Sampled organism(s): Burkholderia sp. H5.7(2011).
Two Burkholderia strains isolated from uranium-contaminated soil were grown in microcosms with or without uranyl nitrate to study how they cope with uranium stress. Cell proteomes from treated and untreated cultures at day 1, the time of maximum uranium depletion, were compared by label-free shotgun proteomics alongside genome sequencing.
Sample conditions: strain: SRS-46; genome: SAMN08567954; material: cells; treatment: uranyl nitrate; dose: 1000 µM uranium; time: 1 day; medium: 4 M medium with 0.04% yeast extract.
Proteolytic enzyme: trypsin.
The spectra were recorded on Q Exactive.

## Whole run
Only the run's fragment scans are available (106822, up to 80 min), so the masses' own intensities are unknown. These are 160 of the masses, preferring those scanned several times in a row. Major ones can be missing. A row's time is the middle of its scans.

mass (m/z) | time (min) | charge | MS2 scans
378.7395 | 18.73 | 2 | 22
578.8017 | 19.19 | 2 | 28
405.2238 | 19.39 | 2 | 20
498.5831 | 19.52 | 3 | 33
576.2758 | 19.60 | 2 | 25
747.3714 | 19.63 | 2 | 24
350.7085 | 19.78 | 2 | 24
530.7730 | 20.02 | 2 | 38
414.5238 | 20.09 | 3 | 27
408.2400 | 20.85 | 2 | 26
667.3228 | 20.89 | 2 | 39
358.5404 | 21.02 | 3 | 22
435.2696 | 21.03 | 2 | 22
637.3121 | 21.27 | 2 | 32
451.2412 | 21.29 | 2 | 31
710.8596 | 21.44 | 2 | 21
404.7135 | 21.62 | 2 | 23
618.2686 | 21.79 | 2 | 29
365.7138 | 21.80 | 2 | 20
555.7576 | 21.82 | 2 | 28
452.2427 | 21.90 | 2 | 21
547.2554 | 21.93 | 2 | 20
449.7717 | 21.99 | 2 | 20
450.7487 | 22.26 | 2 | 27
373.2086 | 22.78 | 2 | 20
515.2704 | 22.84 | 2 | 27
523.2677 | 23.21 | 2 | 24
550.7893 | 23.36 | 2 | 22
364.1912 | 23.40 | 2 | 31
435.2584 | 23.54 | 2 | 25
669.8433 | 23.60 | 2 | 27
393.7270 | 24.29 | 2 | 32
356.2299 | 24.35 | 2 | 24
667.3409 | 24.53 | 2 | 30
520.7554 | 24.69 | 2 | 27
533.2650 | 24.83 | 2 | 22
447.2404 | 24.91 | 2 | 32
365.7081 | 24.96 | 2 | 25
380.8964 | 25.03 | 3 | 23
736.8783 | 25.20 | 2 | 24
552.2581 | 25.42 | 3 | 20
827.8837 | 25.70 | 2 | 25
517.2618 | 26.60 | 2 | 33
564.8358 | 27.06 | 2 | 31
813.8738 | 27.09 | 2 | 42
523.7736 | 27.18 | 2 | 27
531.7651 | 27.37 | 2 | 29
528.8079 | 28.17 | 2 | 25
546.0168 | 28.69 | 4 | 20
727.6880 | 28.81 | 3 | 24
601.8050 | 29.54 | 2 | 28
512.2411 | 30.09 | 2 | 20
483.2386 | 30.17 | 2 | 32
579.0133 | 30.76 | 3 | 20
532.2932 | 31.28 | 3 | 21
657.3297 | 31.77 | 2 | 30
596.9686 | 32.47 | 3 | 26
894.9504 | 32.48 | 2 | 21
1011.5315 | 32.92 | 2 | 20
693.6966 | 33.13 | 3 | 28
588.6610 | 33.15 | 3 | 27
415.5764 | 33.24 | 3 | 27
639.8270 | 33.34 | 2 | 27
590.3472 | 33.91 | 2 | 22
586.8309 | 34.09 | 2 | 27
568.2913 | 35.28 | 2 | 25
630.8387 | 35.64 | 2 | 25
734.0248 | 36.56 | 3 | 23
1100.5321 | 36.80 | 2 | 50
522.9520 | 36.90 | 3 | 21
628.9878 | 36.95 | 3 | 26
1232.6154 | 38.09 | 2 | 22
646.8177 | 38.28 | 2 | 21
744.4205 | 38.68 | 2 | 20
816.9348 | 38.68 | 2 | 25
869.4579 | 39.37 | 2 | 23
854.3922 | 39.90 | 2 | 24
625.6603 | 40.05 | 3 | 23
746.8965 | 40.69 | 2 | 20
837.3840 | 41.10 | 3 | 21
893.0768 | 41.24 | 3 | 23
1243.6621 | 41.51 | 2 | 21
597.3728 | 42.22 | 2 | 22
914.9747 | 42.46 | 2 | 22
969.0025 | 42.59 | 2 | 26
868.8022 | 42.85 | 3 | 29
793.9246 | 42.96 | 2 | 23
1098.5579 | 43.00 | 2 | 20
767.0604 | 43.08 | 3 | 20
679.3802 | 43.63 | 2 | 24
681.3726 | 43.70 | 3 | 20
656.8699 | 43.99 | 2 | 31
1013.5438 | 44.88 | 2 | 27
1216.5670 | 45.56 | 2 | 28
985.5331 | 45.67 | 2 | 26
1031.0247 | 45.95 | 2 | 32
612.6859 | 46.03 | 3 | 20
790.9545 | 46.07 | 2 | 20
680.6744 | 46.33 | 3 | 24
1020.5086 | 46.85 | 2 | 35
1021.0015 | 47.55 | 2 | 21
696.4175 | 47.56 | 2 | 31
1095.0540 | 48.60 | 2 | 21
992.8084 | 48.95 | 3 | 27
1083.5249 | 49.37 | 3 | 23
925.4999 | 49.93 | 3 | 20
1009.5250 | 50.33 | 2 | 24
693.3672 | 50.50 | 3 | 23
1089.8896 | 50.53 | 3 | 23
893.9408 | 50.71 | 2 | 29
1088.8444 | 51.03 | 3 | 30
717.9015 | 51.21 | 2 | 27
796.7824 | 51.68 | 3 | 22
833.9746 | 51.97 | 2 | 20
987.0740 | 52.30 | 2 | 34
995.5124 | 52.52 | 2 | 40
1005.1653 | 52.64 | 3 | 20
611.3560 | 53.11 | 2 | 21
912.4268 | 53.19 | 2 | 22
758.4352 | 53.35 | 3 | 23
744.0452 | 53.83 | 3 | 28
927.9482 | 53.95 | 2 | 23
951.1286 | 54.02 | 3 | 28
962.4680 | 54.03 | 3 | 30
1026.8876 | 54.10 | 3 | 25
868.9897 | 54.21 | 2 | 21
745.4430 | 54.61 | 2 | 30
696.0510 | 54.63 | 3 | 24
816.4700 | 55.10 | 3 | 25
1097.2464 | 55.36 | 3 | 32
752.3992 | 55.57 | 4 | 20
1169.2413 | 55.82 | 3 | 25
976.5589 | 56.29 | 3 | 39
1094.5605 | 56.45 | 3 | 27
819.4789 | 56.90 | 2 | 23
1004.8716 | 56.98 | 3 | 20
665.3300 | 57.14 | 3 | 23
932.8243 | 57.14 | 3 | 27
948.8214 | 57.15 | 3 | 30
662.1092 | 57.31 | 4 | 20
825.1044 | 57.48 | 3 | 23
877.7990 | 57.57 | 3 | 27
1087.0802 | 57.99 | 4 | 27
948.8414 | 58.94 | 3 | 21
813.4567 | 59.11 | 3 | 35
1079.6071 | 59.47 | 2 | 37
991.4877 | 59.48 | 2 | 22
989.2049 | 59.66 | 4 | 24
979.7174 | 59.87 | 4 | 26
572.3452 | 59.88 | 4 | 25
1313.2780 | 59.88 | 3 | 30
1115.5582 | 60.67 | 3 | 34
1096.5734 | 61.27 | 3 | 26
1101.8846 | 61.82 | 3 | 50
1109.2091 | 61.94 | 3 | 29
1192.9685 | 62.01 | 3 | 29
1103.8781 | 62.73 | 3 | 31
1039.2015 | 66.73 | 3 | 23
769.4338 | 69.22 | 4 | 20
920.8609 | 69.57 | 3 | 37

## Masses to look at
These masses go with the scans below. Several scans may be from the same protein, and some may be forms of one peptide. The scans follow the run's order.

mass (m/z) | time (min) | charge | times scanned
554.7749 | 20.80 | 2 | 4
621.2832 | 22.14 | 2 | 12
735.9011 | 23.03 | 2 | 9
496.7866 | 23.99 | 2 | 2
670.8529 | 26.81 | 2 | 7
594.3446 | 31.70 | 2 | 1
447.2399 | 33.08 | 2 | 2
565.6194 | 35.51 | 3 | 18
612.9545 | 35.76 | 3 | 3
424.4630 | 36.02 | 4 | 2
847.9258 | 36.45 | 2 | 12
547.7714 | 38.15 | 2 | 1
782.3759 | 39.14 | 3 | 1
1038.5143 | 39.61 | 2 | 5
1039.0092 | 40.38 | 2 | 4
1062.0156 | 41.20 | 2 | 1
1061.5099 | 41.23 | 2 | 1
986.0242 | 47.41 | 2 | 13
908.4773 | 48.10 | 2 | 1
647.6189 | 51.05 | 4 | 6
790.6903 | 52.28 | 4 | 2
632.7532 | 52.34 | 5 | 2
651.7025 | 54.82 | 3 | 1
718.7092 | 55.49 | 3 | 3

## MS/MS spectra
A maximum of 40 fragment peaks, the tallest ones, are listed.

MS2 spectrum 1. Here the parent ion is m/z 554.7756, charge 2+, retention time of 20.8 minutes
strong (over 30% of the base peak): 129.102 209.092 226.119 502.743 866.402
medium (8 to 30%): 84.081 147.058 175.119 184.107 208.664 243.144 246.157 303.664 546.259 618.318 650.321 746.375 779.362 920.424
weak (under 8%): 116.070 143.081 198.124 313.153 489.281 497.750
Best hit: NKSEQFEAR
Conf.: high, 99%
Fragment assignments:
- 84.081: immonium K-NH3
- 175.119: y1
- 226.119: b2-NH3
- 243.144: b2
- 246.157: y2
- 313.153: b3-NH3
- 497.750: y8 2+
- 546.259: precursor-NH3 2+
- 650.321: y5
- 779.362: y6
- 866.402: y7

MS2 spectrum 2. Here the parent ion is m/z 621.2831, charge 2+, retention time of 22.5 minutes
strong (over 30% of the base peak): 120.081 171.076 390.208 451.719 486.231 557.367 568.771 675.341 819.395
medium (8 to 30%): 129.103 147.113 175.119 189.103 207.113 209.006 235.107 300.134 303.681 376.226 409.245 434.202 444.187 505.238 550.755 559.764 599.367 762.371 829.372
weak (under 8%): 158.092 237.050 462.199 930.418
Best hit: unassigned

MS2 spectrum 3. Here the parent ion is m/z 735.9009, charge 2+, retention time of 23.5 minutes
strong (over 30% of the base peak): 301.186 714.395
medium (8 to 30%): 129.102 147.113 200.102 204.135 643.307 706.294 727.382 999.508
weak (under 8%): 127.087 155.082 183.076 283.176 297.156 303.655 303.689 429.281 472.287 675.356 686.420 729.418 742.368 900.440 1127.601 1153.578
Best hit: AAGLEDQIGTLTPGK
Conf.: very low, 35%
Alternative assignments: something unlisted (medium, 65%)
Fragment assignments:
- 127.087: internal PG-CO
- 129.102: y1-H2O
- 147.113: y1
- 155.082: internal PG
- 200.102: b3
- 204.135: y2
- 283.176: y3-H2O
- 301.186: y3
- 727.382: precursor-NH3 2+
- 1153.578: b12-NH3

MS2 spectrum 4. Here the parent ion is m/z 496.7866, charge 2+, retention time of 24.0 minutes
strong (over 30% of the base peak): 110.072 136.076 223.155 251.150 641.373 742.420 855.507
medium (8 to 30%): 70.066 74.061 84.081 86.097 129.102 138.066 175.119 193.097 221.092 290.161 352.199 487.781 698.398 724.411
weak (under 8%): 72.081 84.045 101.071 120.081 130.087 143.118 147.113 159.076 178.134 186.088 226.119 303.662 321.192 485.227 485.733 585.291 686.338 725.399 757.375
Best hit: HLTPQLQR
Conf.: high, 99%
Fragment assignments:
- 70.066: immonium P
- 74.061: immonium T
- 84.045: immonium Q-NH3
- 86.097: immonium L/I
- 101.071: immonium Q
- 110.072: immonium H
- 175.119: y1
- 223.155: a2
- 226.119: internal PQ
- 251.150: b2
- 321.192: y5 2+
- 352.199: b3
- 487.781: precursor-H2O 2+
- 641.373: y5
- 724.411: y6-H2O
- 725.399: y6-NH3
- 742.420: y6
- 855.507: y7

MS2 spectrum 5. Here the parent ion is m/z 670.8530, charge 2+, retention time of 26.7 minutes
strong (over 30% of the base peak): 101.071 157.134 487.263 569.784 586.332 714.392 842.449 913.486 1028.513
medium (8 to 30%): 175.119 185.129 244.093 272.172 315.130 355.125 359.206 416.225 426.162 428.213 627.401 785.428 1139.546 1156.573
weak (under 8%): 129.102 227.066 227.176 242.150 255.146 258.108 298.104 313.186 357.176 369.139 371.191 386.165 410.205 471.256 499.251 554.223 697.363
Best hit: ALQDAGAQVAGSPR
Conf.: high, 99%
Fragment assignments:
- 101.071: immonium Q
- 157.134: a2
- 175.119: y1
- 185.129: b2
- 242.150: internal LQ
- 244.093: internal QD
- 255.146: y2-NH3
- 272.172: y2
- 313.186: b3
- 315.130: internal QDA
- 357.176: internal LQD
- 359.206: y3
- 410.205: b4-H2O
- 416.225: y4
- 428.213: b4
- 471.256: a5
- 487.263: y5
- 499.251: b5
- 569.784: y12-H2O 2+
- 586.332: y6
- 697.363: y7-NH3
- 714.392: y7
- 785.428: y8
- 842.449: y9
- 913.486: y10
- 1028.513: y11
- 1139.546: y12-NH3
- 1156.573: y12

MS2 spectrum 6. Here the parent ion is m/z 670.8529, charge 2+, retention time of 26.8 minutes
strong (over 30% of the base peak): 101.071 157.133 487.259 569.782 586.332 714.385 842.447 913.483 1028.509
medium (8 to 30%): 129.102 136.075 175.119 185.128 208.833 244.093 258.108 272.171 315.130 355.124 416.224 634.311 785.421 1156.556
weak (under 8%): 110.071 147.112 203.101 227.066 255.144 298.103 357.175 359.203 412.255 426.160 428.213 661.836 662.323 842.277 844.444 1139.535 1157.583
The same precursor as scan 5 and at about the same time. The peaks in common include that scan's y4, y5, y6, y7, y8, y9, y10 and y11.
Best hit: ALQDAGAQVAGSPR
Conf.: high, 99%
Fragment assignments:
- 101.071: immonium Q
- 157.133: a2
- 175.119: y1
- 185.128: b2
- 244.093: internal QD
- 255.144: y2-NH3
- 272.171: y2
- 315.130: internal QDA
- 357.175: internal LQD
- 359.203: y3
- 416.224: y4
- 428.213: b4
- 487.259: y5
- 569.782: y12-H2O 2+
- 586.332: y6
- 714.385: y7
- 785.421: y8
- 842.447: y9
- 913.483: y10
- 1028.509: y11
- 1139.535: y12-NH3

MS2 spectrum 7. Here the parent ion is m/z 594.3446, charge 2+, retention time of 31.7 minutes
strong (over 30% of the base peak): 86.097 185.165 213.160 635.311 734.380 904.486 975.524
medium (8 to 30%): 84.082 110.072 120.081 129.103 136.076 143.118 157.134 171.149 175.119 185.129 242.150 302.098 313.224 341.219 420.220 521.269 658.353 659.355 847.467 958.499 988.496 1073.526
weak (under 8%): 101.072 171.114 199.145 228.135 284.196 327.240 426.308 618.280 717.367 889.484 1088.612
Best hit: VLAGIVNTSTGR
Conf.: high, 99%
Fragment assignments:
- 86.097: immonium L/I
- 143.118: internal GI-CO
- 157.134: internal LA-CO
- 171.114: internal GI
- 175.119: y1
- 185.129: internal LA
- 185.165: a2
- 213.160: b2
- 242.150: internal LAG
- 284.196: b3
- 313.224: a4
- 341.219: b4
- 420.220: y4
- 521.269: y5
- 618.280: y6-NH3
- 635.311: y6
- 734.380: y7
- 847.467: y8
- 904.486: y9
- 958.499: y10-NH3
- 975.524: y10
- 1088.612: y11

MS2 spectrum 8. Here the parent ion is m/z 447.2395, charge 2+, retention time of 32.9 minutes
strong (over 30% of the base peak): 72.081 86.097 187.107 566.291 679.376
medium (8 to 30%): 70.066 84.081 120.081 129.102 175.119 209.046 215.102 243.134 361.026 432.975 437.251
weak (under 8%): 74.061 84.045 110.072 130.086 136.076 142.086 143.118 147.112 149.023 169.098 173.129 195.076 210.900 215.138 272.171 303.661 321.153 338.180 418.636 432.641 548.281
Best hit: DVIEVYR
Conf.: high, 99%
Fragment assignments:
- 72.081: immonium V
- 84.045: immonium E-H2O
- 86.097: immonium L/I
- 136.076: immonium Y
- 175.119: y1
- 187.107: a2
- 215.102: b2
- 215.138: internal IE-CO
- 243.134: internal IE
- 321.153: y2-NH3
- 338.180: y2
- 437.251: y3
- 548.281: y4-H2O
- 566.291: y4
- 679.376: y5

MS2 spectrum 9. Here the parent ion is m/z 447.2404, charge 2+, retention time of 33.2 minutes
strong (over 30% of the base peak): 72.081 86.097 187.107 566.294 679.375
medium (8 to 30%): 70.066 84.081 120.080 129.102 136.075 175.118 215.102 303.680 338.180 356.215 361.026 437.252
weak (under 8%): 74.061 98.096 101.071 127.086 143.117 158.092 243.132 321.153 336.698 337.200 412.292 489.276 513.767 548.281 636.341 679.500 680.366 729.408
The same precursor as scan 8 and at about the same time. The peaks in common include that scan's b2, y1, y2, y3, y4 and y5.
Best hit: DVIEVYR
Conf.: high, 99%
Fragment assignments:
- 72.081: immonium V
- 86.097: immonium L/I
- 136.075: immonium Y
- 158.092: y1-NH3
- 175.118: y1
- 187.107: a2
- 215.102: b2
- 243.132: internal IE
- 321.153: y2-NH3
- 338.180: y2
- 437.252: y3
- 548.281: y4-H2O
- 566.294: y4
- 679.375: y5

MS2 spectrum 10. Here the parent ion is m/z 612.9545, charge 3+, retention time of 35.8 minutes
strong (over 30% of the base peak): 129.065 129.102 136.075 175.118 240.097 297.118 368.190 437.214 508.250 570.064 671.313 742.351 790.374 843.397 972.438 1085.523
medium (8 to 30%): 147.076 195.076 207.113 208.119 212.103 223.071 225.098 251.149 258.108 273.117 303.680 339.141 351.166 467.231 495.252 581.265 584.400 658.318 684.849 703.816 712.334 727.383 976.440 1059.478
Best hit: EQGVNSHLETAYAFDR
Conf.: high, 99%
Fragment assignments:
- 136.075: immonium Y
- 175.118: y1
- 225.098: internal SH
- 240.097: b2-H2O
- 251.149: internal HL
- 258.108: b2
- 273.117: y2-NH3
- 297.118: b3-H2O
- 339.141: internal NSH
- 437.214: y3
- 508.250: y4
- 671.313: y5
- 703.816: y12-NH3 2+
- 712.334: y12 2+
- 742.351: y6
- 790.374: y14 2+
- 843.397: y7
- 972.438: y8
- 976.440: b9-H2O
- 1085.523: y9

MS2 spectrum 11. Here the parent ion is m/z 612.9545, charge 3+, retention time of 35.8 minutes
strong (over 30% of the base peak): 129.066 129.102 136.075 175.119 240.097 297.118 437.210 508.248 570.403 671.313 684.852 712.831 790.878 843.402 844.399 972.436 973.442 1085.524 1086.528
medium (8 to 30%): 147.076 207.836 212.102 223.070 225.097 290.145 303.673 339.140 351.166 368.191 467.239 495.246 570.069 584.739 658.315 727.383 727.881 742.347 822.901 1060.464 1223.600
Same precursor as scan 10 and at about the same time. The peaks in common include that scan's y1, y3, y4, y5, y6, y7, y8 and y9.
Best hit: EQGVNSHLETAYAFDR
Conf.: high, 99%
Fragment assignments:
- 136.075: immonium Y
- 175.119: y1
- 225.097: internal SH
- 240.097: b2-H2O
- 290.145: y2
- 297.118: b3-H2O
- 339.140: internal NSH
- 437.210: y3
- 508.248: y4
- 671.313: y5
- 742.347: y6
- 843.402: y7
- 844.399: y7 isotope
- 972.436: y8
- 1085.524: y9

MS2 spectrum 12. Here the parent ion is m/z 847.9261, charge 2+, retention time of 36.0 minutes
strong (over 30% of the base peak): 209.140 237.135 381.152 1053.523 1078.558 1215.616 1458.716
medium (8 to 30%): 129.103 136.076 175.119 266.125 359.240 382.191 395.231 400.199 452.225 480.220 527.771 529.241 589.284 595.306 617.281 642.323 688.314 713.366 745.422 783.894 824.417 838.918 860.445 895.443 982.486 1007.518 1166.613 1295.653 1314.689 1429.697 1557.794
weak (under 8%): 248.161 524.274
Best hit: AGHDVHAFDLSADALR
Conf.: fairly high, 90%
Fragment assignments:
- 175.119: y1
- 266.125: b3
- 359.240: y3
- 381.152: b4
- 452.225: a5
- 480.220: b5
- 589.284: a6
- 617.281: b6
- 688.314: b7
- 745.422: y7
- 783.894: y14 2+
- 838.918: precursor-H2O 2+
- 860.445: y8
- 1007.518: y9
- 1078.558: y10
- 1215.616: y11
- 1314.689: y12
- 1429.697: y13

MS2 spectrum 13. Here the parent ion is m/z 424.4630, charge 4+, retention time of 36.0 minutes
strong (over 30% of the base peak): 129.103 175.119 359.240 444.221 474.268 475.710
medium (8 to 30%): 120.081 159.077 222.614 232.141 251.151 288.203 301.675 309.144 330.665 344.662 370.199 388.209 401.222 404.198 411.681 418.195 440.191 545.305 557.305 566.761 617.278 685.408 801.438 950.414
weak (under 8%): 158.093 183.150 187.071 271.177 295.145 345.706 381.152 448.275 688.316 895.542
The same neutral mass as scan 12, in a different charge state and at about the same time. The peaks in common include that scan's b4, b6, b7, y1 and y3.
Best hit: AGHDVHAFDLSADALR
Conf.: high, 99%
Fragment assignments:
- 120.081: immonium F
- 158.093: y1-NH3
- 159.077: internal SA
- 175.119: y1
- 187.071: internal AD
- 271.177: y2-NH3
- 288.203: y2
- 309.144: b6 2+
- 344.662: b7 2+
- 359.240: y3
- 381.152: b4
- 418.195: b8 2+
- 474.268: y4
- 475.710: b9 2+
- 545.305: y5
- 566.761: b11-H2O 2+
- 617.278: b6
- 688.316: b7
- 950.414: b9

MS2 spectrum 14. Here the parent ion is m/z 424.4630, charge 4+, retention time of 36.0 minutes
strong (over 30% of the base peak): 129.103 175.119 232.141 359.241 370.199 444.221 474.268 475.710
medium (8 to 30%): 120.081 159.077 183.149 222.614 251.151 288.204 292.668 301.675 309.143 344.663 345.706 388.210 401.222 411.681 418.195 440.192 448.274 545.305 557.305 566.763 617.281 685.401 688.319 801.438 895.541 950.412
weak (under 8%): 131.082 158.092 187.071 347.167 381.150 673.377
Same precursor as scan 13 and at about the same time. The peaks in common include that scan's b8 2+, b9, b9 2+, y1, y2, y3, y4 and y5.
Best hit: AGHDVHAFDLSADALR
Conf.: high, 99%
Fragment assignments:
- 120.081: immonium F
- 131.082: internal SA-CO
- 158.092: y1-NH3
- 159.077: internal SA
- 175.119: y1
- 187.071: internal AD
- 288.204: y2
- 309.143: b6 2+
- 344.663: b7 2+
- 359.241: y3
- 381.150: b4
- 418.195: b8 2+
- 474.268: y4
- 475.710: b9 2+
- 545.305: y5
- 566.763: b11-H2O 2+
- 617.281: b6
- 688.319: b7
- 950.412: b9

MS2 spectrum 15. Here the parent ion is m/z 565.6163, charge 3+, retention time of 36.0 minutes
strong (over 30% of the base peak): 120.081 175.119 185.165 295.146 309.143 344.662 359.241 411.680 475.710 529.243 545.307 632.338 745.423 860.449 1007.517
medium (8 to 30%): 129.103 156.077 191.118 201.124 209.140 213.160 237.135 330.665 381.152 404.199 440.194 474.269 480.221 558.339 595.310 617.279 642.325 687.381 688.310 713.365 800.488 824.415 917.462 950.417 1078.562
Same neutral mass as scan 13, at another charge and at about the same time. Shared peaks include that scan's b6 2+, b7 2+, b9, b9 2+, y1, y3, y4 and y5.
Best hit: AGHDVHAFDLSADALR
Conf.: high, 99%
Fragment assignments:
- 120.081: immonium F
- 175.119: y1
- 201.124: internal LS
- 209.140: internal VH-CO
- 237.135: internal VH
- 309.143: b6 2+
- 344.662: b7 2+
- 359.241: y3
- 381.152: b4
- 474.269: y4
- 475.710: b9 2+
- 480.221: b5
- 545.307: y5
- 617.279: b6
- 632.338: y6
- 745.423: y7
- 860.449: y8
- 950.417: b9
- 1007.517: y9
- 1078.562: y10

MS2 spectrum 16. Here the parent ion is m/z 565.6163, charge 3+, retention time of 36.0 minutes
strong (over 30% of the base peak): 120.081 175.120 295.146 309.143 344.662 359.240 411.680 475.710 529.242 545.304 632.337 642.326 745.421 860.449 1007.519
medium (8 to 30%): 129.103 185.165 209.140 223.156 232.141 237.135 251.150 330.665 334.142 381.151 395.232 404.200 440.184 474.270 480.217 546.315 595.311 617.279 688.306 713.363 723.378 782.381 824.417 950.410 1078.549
The same precursor as scan 15 and at about the same time. Recurring here: scan 15's y3, y4, y5, y6, y7, y8, y9 and y10.
Best hit: AGHDVHAFDLSADALR
Conf.: high, 99%
Fragment assignments:
- 120.081: immonium F
- 175.120: y1
- 209.140: internal VH-CO
- 237.135: internal VH
- 309.143: b6 2+
- 334.142: internal AFD
- 344.662: b7 2+
- 359.240: y3
- 381.151: b4
- 474.270: y4
- 475.710: b9 2+
- 480.217: b5
- 545.304: y5
- 617.279: b6
- 632.337: y6
- 745.421: y7
- 860.449: y8
- 950.410: b9
- 1007.519: y9
- 1078.549: y10

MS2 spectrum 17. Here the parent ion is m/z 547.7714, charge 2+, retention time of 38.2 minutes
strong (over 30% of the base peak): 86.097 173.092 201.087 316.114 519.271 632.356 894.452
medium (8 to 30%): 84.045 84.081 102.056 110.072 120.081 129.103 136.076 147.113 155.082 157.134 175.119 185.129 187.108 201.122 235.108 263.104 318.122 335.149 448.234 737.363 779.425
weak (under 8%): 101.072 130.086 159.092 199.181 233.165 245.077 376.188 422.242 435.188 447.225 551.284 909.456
Best hit: AEDFLAIC[Carbamidomethyl]R
Conf.: high, 99%
Fragment assignments:
- 84.045: immonium E-H2O
- 86.097: immonium L/I
- 102.056: immonium E
- 120.081: immonium F
- 157.134: internal LA-CO
- 173.092: a2
- 175.119: y1
- 185.129: internal LA
- 201.087: b2
- 235.108: internal DF-CO
- 245.077: internal ED
- 263.104: internal DF
- 316.114: b3
- 318.122: y2-NH3
- 335.149: y2
- 376.188: internal DFL
- 447.225: internal DFLA
- 448.234: y3
- 519.271: y4
- 632.356: y5
- 779.425: y6
- 894.452: y7

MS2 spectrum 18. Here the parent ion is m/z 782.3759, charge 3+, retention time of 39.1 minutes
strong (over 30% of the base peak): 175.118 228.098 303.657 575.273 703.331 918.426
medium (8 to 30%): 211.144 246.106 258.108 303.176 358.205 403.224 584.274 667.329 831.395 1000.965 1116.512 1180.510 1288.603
Best hit: IPVAVAHGEGYADFSQQGDIDR
Conf.: fairly high, 90%
Fragment assignments:
- 175.118: y1
- 211.144: b2
- 403.224: y3
- 575.273: y5
- 703.331: y6
- 831.395: y7
- 918.426: y8
- 1116.512: y21 2+
- 1180.510: y10

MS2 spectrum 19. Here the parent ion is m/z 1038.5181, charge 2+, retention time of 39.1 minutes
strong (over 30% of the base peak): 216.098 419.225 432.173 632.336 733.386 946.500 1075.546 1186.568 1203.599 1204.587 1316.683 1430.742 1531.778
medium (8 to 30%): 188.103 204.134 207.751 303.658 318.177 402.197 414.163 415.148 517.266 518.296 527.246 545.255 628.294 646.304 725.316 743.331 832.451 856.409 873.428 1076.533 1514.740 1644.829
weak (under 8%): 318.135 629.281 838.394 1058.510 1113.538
Best hit: NTTDITNLQENVTNVTNGK
Conf.: high, 99%
Fragment assignments:
- 188.103: a2
- 204.134: y2
- 216.098: b2
- 318.177: y3
- 402.197: y4-NH3
- 414.163: b4-H2O
- 415.148: b4-NH3
- 419.225: y4
- 432.173: b4
- 517.266: a5
- 518.296: y5
- 527.246: b5-H2O
- 545.255: b5
- 628.294: b6-H2O
- 629.281: b6-NH3
- 632.336: y6
- 646.304: b6
- 733.386: y7
- 743.331: b7-NH3
- 832.451: y8
- 856.409: b8-NH3
- 873.428: b8
- 946.500: y9
- 1058.510: y10-NH3
- 1075.546: y10
- 1186.568: y11-NH3
- 1203.599: y11
- 1316.683: y12
- 1430.742: y13
- 1514.740: y14-NH3
- 1531.778: y14

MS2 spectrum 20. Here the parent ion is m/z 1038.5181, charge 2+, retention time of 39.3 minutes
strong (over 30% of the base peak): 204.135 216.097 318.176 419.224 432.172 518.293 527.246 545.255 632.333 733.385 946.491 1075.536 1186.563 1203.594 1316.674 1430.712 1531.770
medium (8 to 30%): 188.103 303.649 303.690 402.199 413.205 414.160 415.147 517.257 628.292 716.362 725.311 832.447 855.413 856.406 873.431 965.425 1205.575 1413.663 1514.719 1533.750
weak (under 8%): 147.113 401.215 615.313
Same precursor as scan 19 and at about the same time. Recurring here: scan 19's y7, y8, y9, y10, y11, y12, y13 and y14.
Best hit: NTTDITNLQENVTNVTNGK
Conf.: high, 99%
Fragment assignments:
- 147.113: y1
- 188.103: a2
- 204.135: y2
- 216.097: b2
- 318.176: y3
- 401.215: y4-H2O
- 402.199: y4-NH3
- 414.160: b4-H2O
- 415.147: b4-NH3
- 419.224: y4
- 432.172: b4
- 517.257: a5
- 518.293: y5
- 527.246: b5-H2O
- 545.255: b5
- 615.313: y6-NH3
- 628.292: b6-H2O
- 632.333: y6
- 716.362: y7-NH3
- 733.385: y7
- 832.447: y8
- 855.413: b8-H2O
- 856.406: b8-NH3
- 873.431: b8
- 946.491: y9
- 1075.536: y10
- 1186.563: y11-NH3
- 1203.594: y11
- 1316.674: y12
- 1430.712: y13
- 1531.770: y14

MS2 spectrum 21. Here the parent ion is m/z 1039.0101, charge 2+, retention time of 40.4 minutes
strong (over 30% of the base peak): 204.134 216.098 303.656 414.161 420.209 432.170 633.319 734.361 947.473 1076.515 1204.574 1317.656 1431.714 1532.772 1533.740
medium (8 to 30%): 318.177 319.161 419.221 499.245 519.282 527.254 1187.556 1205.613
Against scan 19, this peptide measures about 0.98 Da heavier. Recurring here: scan 19's b2, b4 and y2. Moved by the same mass: scan 19's y3 to 319.161, y4 to 420.209, y5 to 519.282, y6 to 633.319, y7 to 734.361.
Best hit: NTTDITNLQENVTNVTN[Deamidated]GK
Conf.: fairly high, 95%
Fragment assignments:
- 204.134: y2
- 216.098: b2
- 319.161: y3
- 414.161: b4-H2O
- 420.209: y4
- 432.170: b4
- 519.282: y5
- 527.254: b5-H2O
- 633.319: y6
- 734.361: y7
- 947.473: y9
- 1076.515: y10
- 1187.556: y11-NH3
- 1204.574: y11
- 1317.656: y12
- 1431.714: y13
- 1532.772: y14

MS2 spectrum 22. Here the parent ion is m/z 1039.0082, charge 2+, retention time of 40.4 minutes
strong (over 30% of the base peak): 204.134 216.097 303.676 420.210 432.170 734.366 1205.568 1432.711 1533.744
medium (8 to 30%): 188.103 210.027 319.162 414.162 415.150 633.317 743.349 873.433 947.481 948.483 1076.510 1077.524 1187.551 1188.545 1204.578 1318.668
The same precursor as scan 21 and at about the same time. Recurring here: scan 21's y2, y3, y4, y6, y7, y9, y10 and y11.
Best hit: NTTDITNLQENVTNVTN[Deamidated]GK
Conf.: high, 99%
Fragment assignments:
- 188.103: a2
- 204.134: y2
- 216.097: b2
- 319.162: y3
- 414.162: b4-H2O
- 415.150: b4-NH3
- 420.210: y4
- 432.170: b4
- 633.317: y6
- 734.366: y7
- 873.433: b8
- 947.481: y9
- 948.483: y9 isotope
- 1076.510: y10
- 1187.551: y11-NH3
- 1188.545: y11-NH3 isotope
- 1204.578: y11

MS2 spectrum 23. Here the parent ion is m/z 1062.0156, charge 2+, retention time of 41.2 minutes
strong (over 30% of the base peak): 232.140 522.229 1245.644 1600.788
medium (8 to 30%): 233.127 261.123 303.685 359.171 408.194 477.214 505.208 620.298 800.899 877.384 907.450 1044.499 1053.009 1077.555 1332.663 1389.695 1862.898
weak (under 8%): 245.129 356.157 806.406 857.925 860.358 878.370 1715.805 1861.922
Best hit: YPFNPNGSPAGITSVTTADGR at M+1
Conf.: high, 98%
Fragment assignments:
- 232.140: y2
- 233.127: a2
- 245.129: internal PF
- 261.123: b2
- 356.157: internal PNGS
- 359.171: internal PFN
- 408.194: b3
- 505.208: b4-NH3
- 522.229: b4
- 620.298: y6
- 800.899: y17 2+
- 806.406: y8
- 857.925: y18 2+
- 860.358: b8-NH3
- 877.384: b8
- 907.450: y9
- 1053.009: precursor-NH3 2+
- 1077.555: y11
- 1245.644: y13
- 1332.663: y14
- 1389.695: y15
- 1600.788: y17
- 1861.922: y19

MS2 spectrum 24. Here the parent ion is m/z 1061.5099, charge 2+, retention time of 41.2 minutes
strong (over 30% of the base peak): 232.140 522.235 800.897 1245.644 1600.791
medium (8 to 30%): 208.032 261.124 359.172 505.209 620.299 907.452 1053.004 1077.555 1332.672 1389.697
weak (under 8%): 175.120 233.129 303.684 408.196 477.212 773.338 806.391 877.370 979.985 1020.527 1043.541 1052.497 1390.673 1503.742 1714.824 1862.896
Best hit: YPFNPNGSPAGITSVTTADGR
Conf.: high, 99%
Fragment assignments:
- 175.120: y1
- 232.140: y2
- 233.129: a2
- 261.124: b2
- 359.172: internal PFN
- 408.196: b3
- 505.209: b4-NH3
- 522.235: b4
- 620.299: y6
- 773.338: b7-NH3
- 800.897: y17 2+
- 806.391: y8
- 877.370: b8
- 907.452: y9
- 979.985: y20 2+
- 1020.527: y10
- 1052.497: precursor-H2O 2+
- 1053.004: precursor-NH3 2+
- 1077.555: y11
- 1245.644: y13
- 1332.672: y14
- 1389.697: y15
- 1503.742: y16
- 1600.791: y17
- 1714.824: y18

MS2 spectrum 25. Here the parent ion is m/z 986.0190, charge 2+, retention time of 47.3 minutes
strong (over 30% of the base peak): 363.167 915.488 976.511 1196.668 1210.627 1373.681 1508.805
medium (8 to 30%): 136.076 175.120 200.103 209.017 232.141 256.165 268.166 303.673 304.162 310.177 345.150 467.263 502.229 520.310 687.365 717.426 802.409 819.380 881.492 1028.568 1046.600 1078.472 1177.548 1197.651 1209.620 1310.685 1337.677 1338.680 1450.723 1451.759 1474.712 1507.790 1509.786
Best hit: ALAAGLTPVVC[Carbamidomethyl]VGETLDER
Conf.: fairly high, 90%
Fragment assignments:
- 175.120: y1
- 256.165: b3
- 304.162: y2
- 819.380: y7
- 1078.472: y9
- 1177.548: y10
- 1373.681: y12
- 1474.712: y13
Probable co-eluting peptide: QAYVGLDSDRFGTLTLGR, 2+, precursor 985.01. Ions: b2 200.103, y2 232.141, b3 363.167, y7 717.426, y12 1337.677, y14 1507.790

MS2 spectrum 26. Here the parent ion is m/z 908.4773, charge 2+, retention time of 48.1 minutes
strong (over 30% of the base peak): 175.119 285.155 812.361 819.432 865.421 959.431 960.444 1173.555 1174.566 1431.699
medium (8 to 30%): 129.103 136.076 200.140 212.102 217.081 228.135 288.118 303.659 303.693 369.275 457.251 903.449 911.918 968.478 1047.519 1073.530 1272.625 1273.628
Best hit: unassigned

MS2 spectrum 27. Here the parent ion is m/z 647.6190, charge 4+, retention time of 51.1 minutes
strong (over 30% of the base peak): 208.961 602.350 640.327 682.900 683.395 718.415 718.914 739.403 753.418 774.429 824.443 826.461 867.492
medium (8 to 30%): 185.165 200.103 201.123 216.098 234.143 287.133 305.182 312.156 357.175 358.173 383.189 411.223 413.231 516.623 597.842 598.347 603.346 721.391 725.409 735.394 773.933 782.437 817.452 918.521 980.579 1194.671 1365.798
Best hit: APVDVTGVALAQ[Deamidated]VAVDVLKHPTVASK at M+1
Conf.: low, 50%
Alternative assignments: APVDVTGVALAQVAVDVLKHPTVASK at M+2 (very low, 35%)
A deamidated peptide is hard to tell from a heavier isotope of the unmodified one.
Fragment assignments (first sequence):
- 234.143: y2
- 305.182: y3
- 312.156: internal PVD
- 383.189: b4
- 411.223: internal PVDV
- 597.842: y11 2+
- 598.347: y11 2+ isotope
- 602.350: y6
- 640.327: b7
- 682.900: y13 2+
- 721.391: b8-H2O
- 739.403: b8
- 867.492: y8
- 980.579: y9
- 1194.671: y11

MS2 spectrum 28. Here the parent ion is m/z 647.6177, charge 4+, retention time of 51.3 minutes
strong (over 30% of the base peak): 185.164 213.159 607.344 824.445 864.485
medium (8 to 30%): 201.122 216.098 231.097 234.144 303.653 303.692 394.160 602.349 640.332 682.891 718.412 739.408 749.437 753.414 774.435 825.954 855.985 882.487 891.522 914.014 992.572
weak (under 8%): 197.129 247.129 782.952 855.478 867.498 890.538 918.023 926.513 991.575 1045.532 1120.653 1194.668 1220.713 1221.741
Best hit: APVDVTGVALAQ[Deamidated]VAVDVLKHPTVASK at M+1
Conf.: low, 45%
Alternative assignments: APVDVTGVALAQVAVDVLKHPTVASK at M+2 (low, 40%); something unlisted (very low, 15%)
A deamidated peptide is hard to tell from a heavier isotope of the unmodified one.
Fragment assignments (first sequence):
- 234.144: y2
- 602.349: y6
- 640.332: b7
- 682.891: y13 2+
- 739.408: b8
- 867.498: y8
- 1194.668: y11

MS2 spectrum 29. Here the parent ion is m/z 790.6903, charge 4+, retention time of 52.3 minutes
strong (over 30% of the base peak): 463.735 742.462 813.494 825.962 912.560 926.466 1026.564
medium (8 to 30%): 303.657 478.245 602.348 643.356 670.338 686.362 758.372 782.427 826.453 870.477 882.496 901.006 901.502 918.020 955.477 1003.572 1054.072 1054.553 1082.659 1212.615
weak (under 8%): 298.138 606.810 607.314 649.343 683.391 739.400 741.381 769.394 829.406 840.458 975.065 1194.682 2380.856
Best hit: VSTERAPVDVTGVALAQVAVDVLKHPTVASK at M+2
Conf.: low, 45%
Alternative assignments: VSTERAPVDVTGVALAQ[Deamidated]VAVDVLKHPTVASK at M+1 (low, 45%)
A deamidated peptide is hard to tell from a heavier isotope of the unmodified one.
Fragment assignments (first sequence):
- 478.245: b9 2+
- 602.348: y6
- 606.810: b12 2+
- 607.314: b12 2+ isotope
- 739.400: y7
- 741.381: b7
- 840.458: b8
- 955.477: b9
- 1054.553: b10
- 1194.682: y11
- 1212.615: b12

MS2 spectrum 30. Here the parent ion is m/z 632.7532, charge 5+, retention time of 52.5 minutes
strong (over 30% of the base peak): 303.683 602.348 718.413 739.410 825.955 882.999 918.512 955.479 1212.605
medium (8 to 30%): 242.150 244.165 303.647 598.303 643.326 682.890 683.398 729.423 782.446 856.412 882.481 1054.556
Best hit: VSTERAPVDVTGVALAQVAVDVLKHPTVASK at M+2
Conf.: very low, 30%
Alternative assignments: VSTERAPVDVTGVALAQ[Deamidated]VAVDVLKHPTVASK at M+1 (very low, 30%); something unlisted (low, 40%)
A deamidated peptide is hard to tell from a heavier isotope of the unmodified one.
Fragment assignments (first sequence):
- 598.303: b12-NH3 2+
- 602.348: y6
- 682.890: y13 2+
- 683.398: y13 2+ isotope
- 739.410: y7
- 955.479: b9
- 1054.556: b10
- 1212.605: b12

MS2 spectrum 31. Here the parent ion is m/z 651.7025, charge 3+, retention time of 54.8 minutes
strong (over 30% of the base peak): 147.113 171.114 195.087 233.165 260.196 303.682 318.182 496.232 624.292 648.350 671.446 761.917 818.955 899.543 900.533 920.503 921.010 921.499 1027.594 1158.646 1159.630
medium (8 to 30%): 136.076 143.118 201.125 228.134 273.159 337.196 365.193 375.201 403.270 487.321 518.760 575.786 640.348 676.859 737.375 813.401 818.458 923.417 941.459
Best hit: IGFIGLGHMGAPMALNLLK
Conf.: high, 99%
Fragment assignments:
- 143.118: a2
- 147.113: y1
- 171.114: b2
- 195.087: internal GH
- 228.134: internal LN
- 260.196: y2
- 318.182: b3
- 365.193: internal GLGH
- 375.201: internal GFIG
- 487.321: y4
- 640.348: internal PMALNL
- 648.350: y12 2+
- 671.446: y6
- 676.859: y13 2+
- 761.917: y15 2+
- 818.458: y16 2+
- 899.543: y8
- 920.503: y18 2+
- 921.010: y18 2+ isotope
- 1027.594: y10
- 1158.646: y11

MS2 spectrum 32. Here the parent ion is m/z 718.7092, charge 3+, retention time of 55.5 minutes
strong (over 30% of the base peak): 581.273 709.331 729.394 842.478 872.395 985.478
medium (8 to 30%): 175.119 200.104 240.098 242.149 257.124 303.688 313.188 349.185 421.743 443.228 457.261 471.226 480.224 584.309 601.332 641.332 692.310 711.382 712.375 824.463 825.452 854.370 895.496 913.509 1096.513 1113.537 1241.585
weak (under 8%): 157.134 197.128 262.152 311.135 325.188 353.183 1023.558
Best hit: QPVYLGALAQQLYQTMSSR
Conf.: high, 99%
Fragment assignments:
- 175.119: y1
- 197.128: internal PV
- 200.104: internal AQ
- 242.149: internal QL
- 257.124: internal QQ
- 262.152: y2
- 313.188: internal LAQ
- 325.188: b3
- 349.185: y3
- 471.226: b4-NH3
- 480.224: y4
- 581.273: y5
- 584.309: b5-NH3
- 601.332: b5
- 641.332: b6-NH3
- 692.310: y6-NH3
- 709.331: y6
- 711.382: b7-H2O
- 729.394: b7
- 824.463: b8-H2O
- 825.452: b8-NH3
- 842.478: b8
- 872.395: y7
- 895.496: b9-H2O
- 913.509: b9
- 985.478: y8
- 1023.558: b10-H2O
- 1096.513: y9-NH3
- 1113.537: y9
- 1241.585: y10

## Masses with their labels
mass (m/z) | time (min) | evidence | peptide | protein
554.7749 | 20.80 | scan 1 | NKSEQFEAR | purL
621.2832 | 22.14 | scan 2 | unknown | -
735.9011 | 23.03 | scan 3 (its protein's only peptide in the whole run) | AAGLEDQIGTLTPGK (only a guess) | Amidohydrolase-related domain-containing protein (A0ABD6QAM3), if the peptide is right (rests on one peptide)
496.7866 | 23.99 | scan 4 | HLTPQLQR | purL
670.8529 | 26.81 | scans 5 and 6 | ALQDAGAQVAGSPR | 3-hydroxyisobutyrate dehydrogenase (A0A1B4Q2A9)
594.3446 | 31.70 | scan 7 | VLAGIVNTSTGR | 3-hydroxyisobutyrate dehydrogenase (A0A1B4Q2A9)
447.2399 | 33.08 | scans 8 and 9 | DVIEVYR | purL
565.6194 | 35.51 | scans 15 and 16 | AGHDVHAFDLSADALR | 3-hydroxyisobutyrate dehydrogenase (A0A1B4Q2A9)
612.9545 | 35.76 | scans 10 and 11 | EQGVNSHLETAYAFDR | purL
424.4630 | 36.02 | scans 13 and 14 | AGHDVHAFDLSADALR | 3-hydroxyisobutyrate dehydrogenase (A0A1B4Q2A9)
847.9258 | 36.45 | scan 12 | AGHDVHAFDLSADALR | 3-hydroxyisobutyrate dehydrogenase (A0A1B4Q2A9)
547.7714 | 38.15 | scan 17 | AEDFLAIC[Carbamidomethyl]R | tpiA
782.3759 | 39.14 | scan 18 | IPVAVAHGEGYADFSQQGDIDR | purL
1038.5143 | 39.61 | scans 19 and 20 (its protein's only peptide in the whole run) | NTTDITNLQENVTNVTNGK | Adhesin (A0A1R1JGS1) (rests on one peptide)
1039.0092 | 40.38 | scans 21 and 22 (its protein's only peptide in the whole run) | NTTDITNLQENVTNVTN[Deamidated]GK | Adhesin (A0A1R1JGS1) (rests on one peptide)
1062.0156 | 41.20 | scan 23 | YPFNPNGSPAGITSVTTADGR at M+1 | purL
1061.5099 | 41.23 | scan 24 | YPFNPNGSPAGITSVTTADGR | purL
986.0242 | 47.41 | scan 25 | ALAAGLTPVVC[Carbamidomethyl]VGETLDER | tpiA
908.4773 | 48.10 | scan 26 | unknown | -
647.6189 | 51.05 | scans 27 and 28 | APVDVTGVALAQ[Deamidated]VAVDVLKHPTVASK at M+1 (uncertain) | purL
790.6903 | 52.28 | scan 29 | VSTERAPVDVTGVALAQVAVDVLKHPTVASK at M+2 (uncertain) | purL
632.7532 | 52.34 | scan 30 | VSTERAPVDVTGVALAQVAVDVLKHPTVASK at M+2 (only a guess) | purL, if the peptide is right
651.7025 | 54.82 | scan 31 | IGFIGLGHMGAPMALNLLK | 3-hydroxyisobutyrate dehydrogenase (A0A1B4Q2A9)
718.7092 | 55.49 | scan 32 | QPVYLGALAQQLYQTMSSR | 3-hydroxyisobutyrate dehydrogenase (A0A1B4Q2A9)

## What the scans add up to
- Scans 1, 4, 8, 9, 10, 11, 18, 23, 24, 27, 28 and 29: 8 peptides of Phosphoribosylformylglycinamidine synthase (purL, A0A107FEH9, Burkholderia ubonensis). These scans cover residues 654-684, 849-856, 1025-1031, 1110-1125, 1223-1231, 1253-1274 and 1292-1312 of its 1354 residues. Scan 30 may belong here too.
- Scans 5, 6, 7, 12, 13, 14, 15, 16, 31 and 32: 5 peptides of 3-hydroxyisobutyrate dehydrogenase (WT26_31535, A0A1B4Q2A9, Burkholderia cepacia). These scans cover residues 3-51, 201-212 and 260-278 of its 300 residues.
- Scans 17 and 25: 2 peptides of Triosephosphate isomerase (tpiA, A0AAX2RMD4, Burkholderia cepacia). These scans cover residues 120-138 and 240-248 of its 251 residues.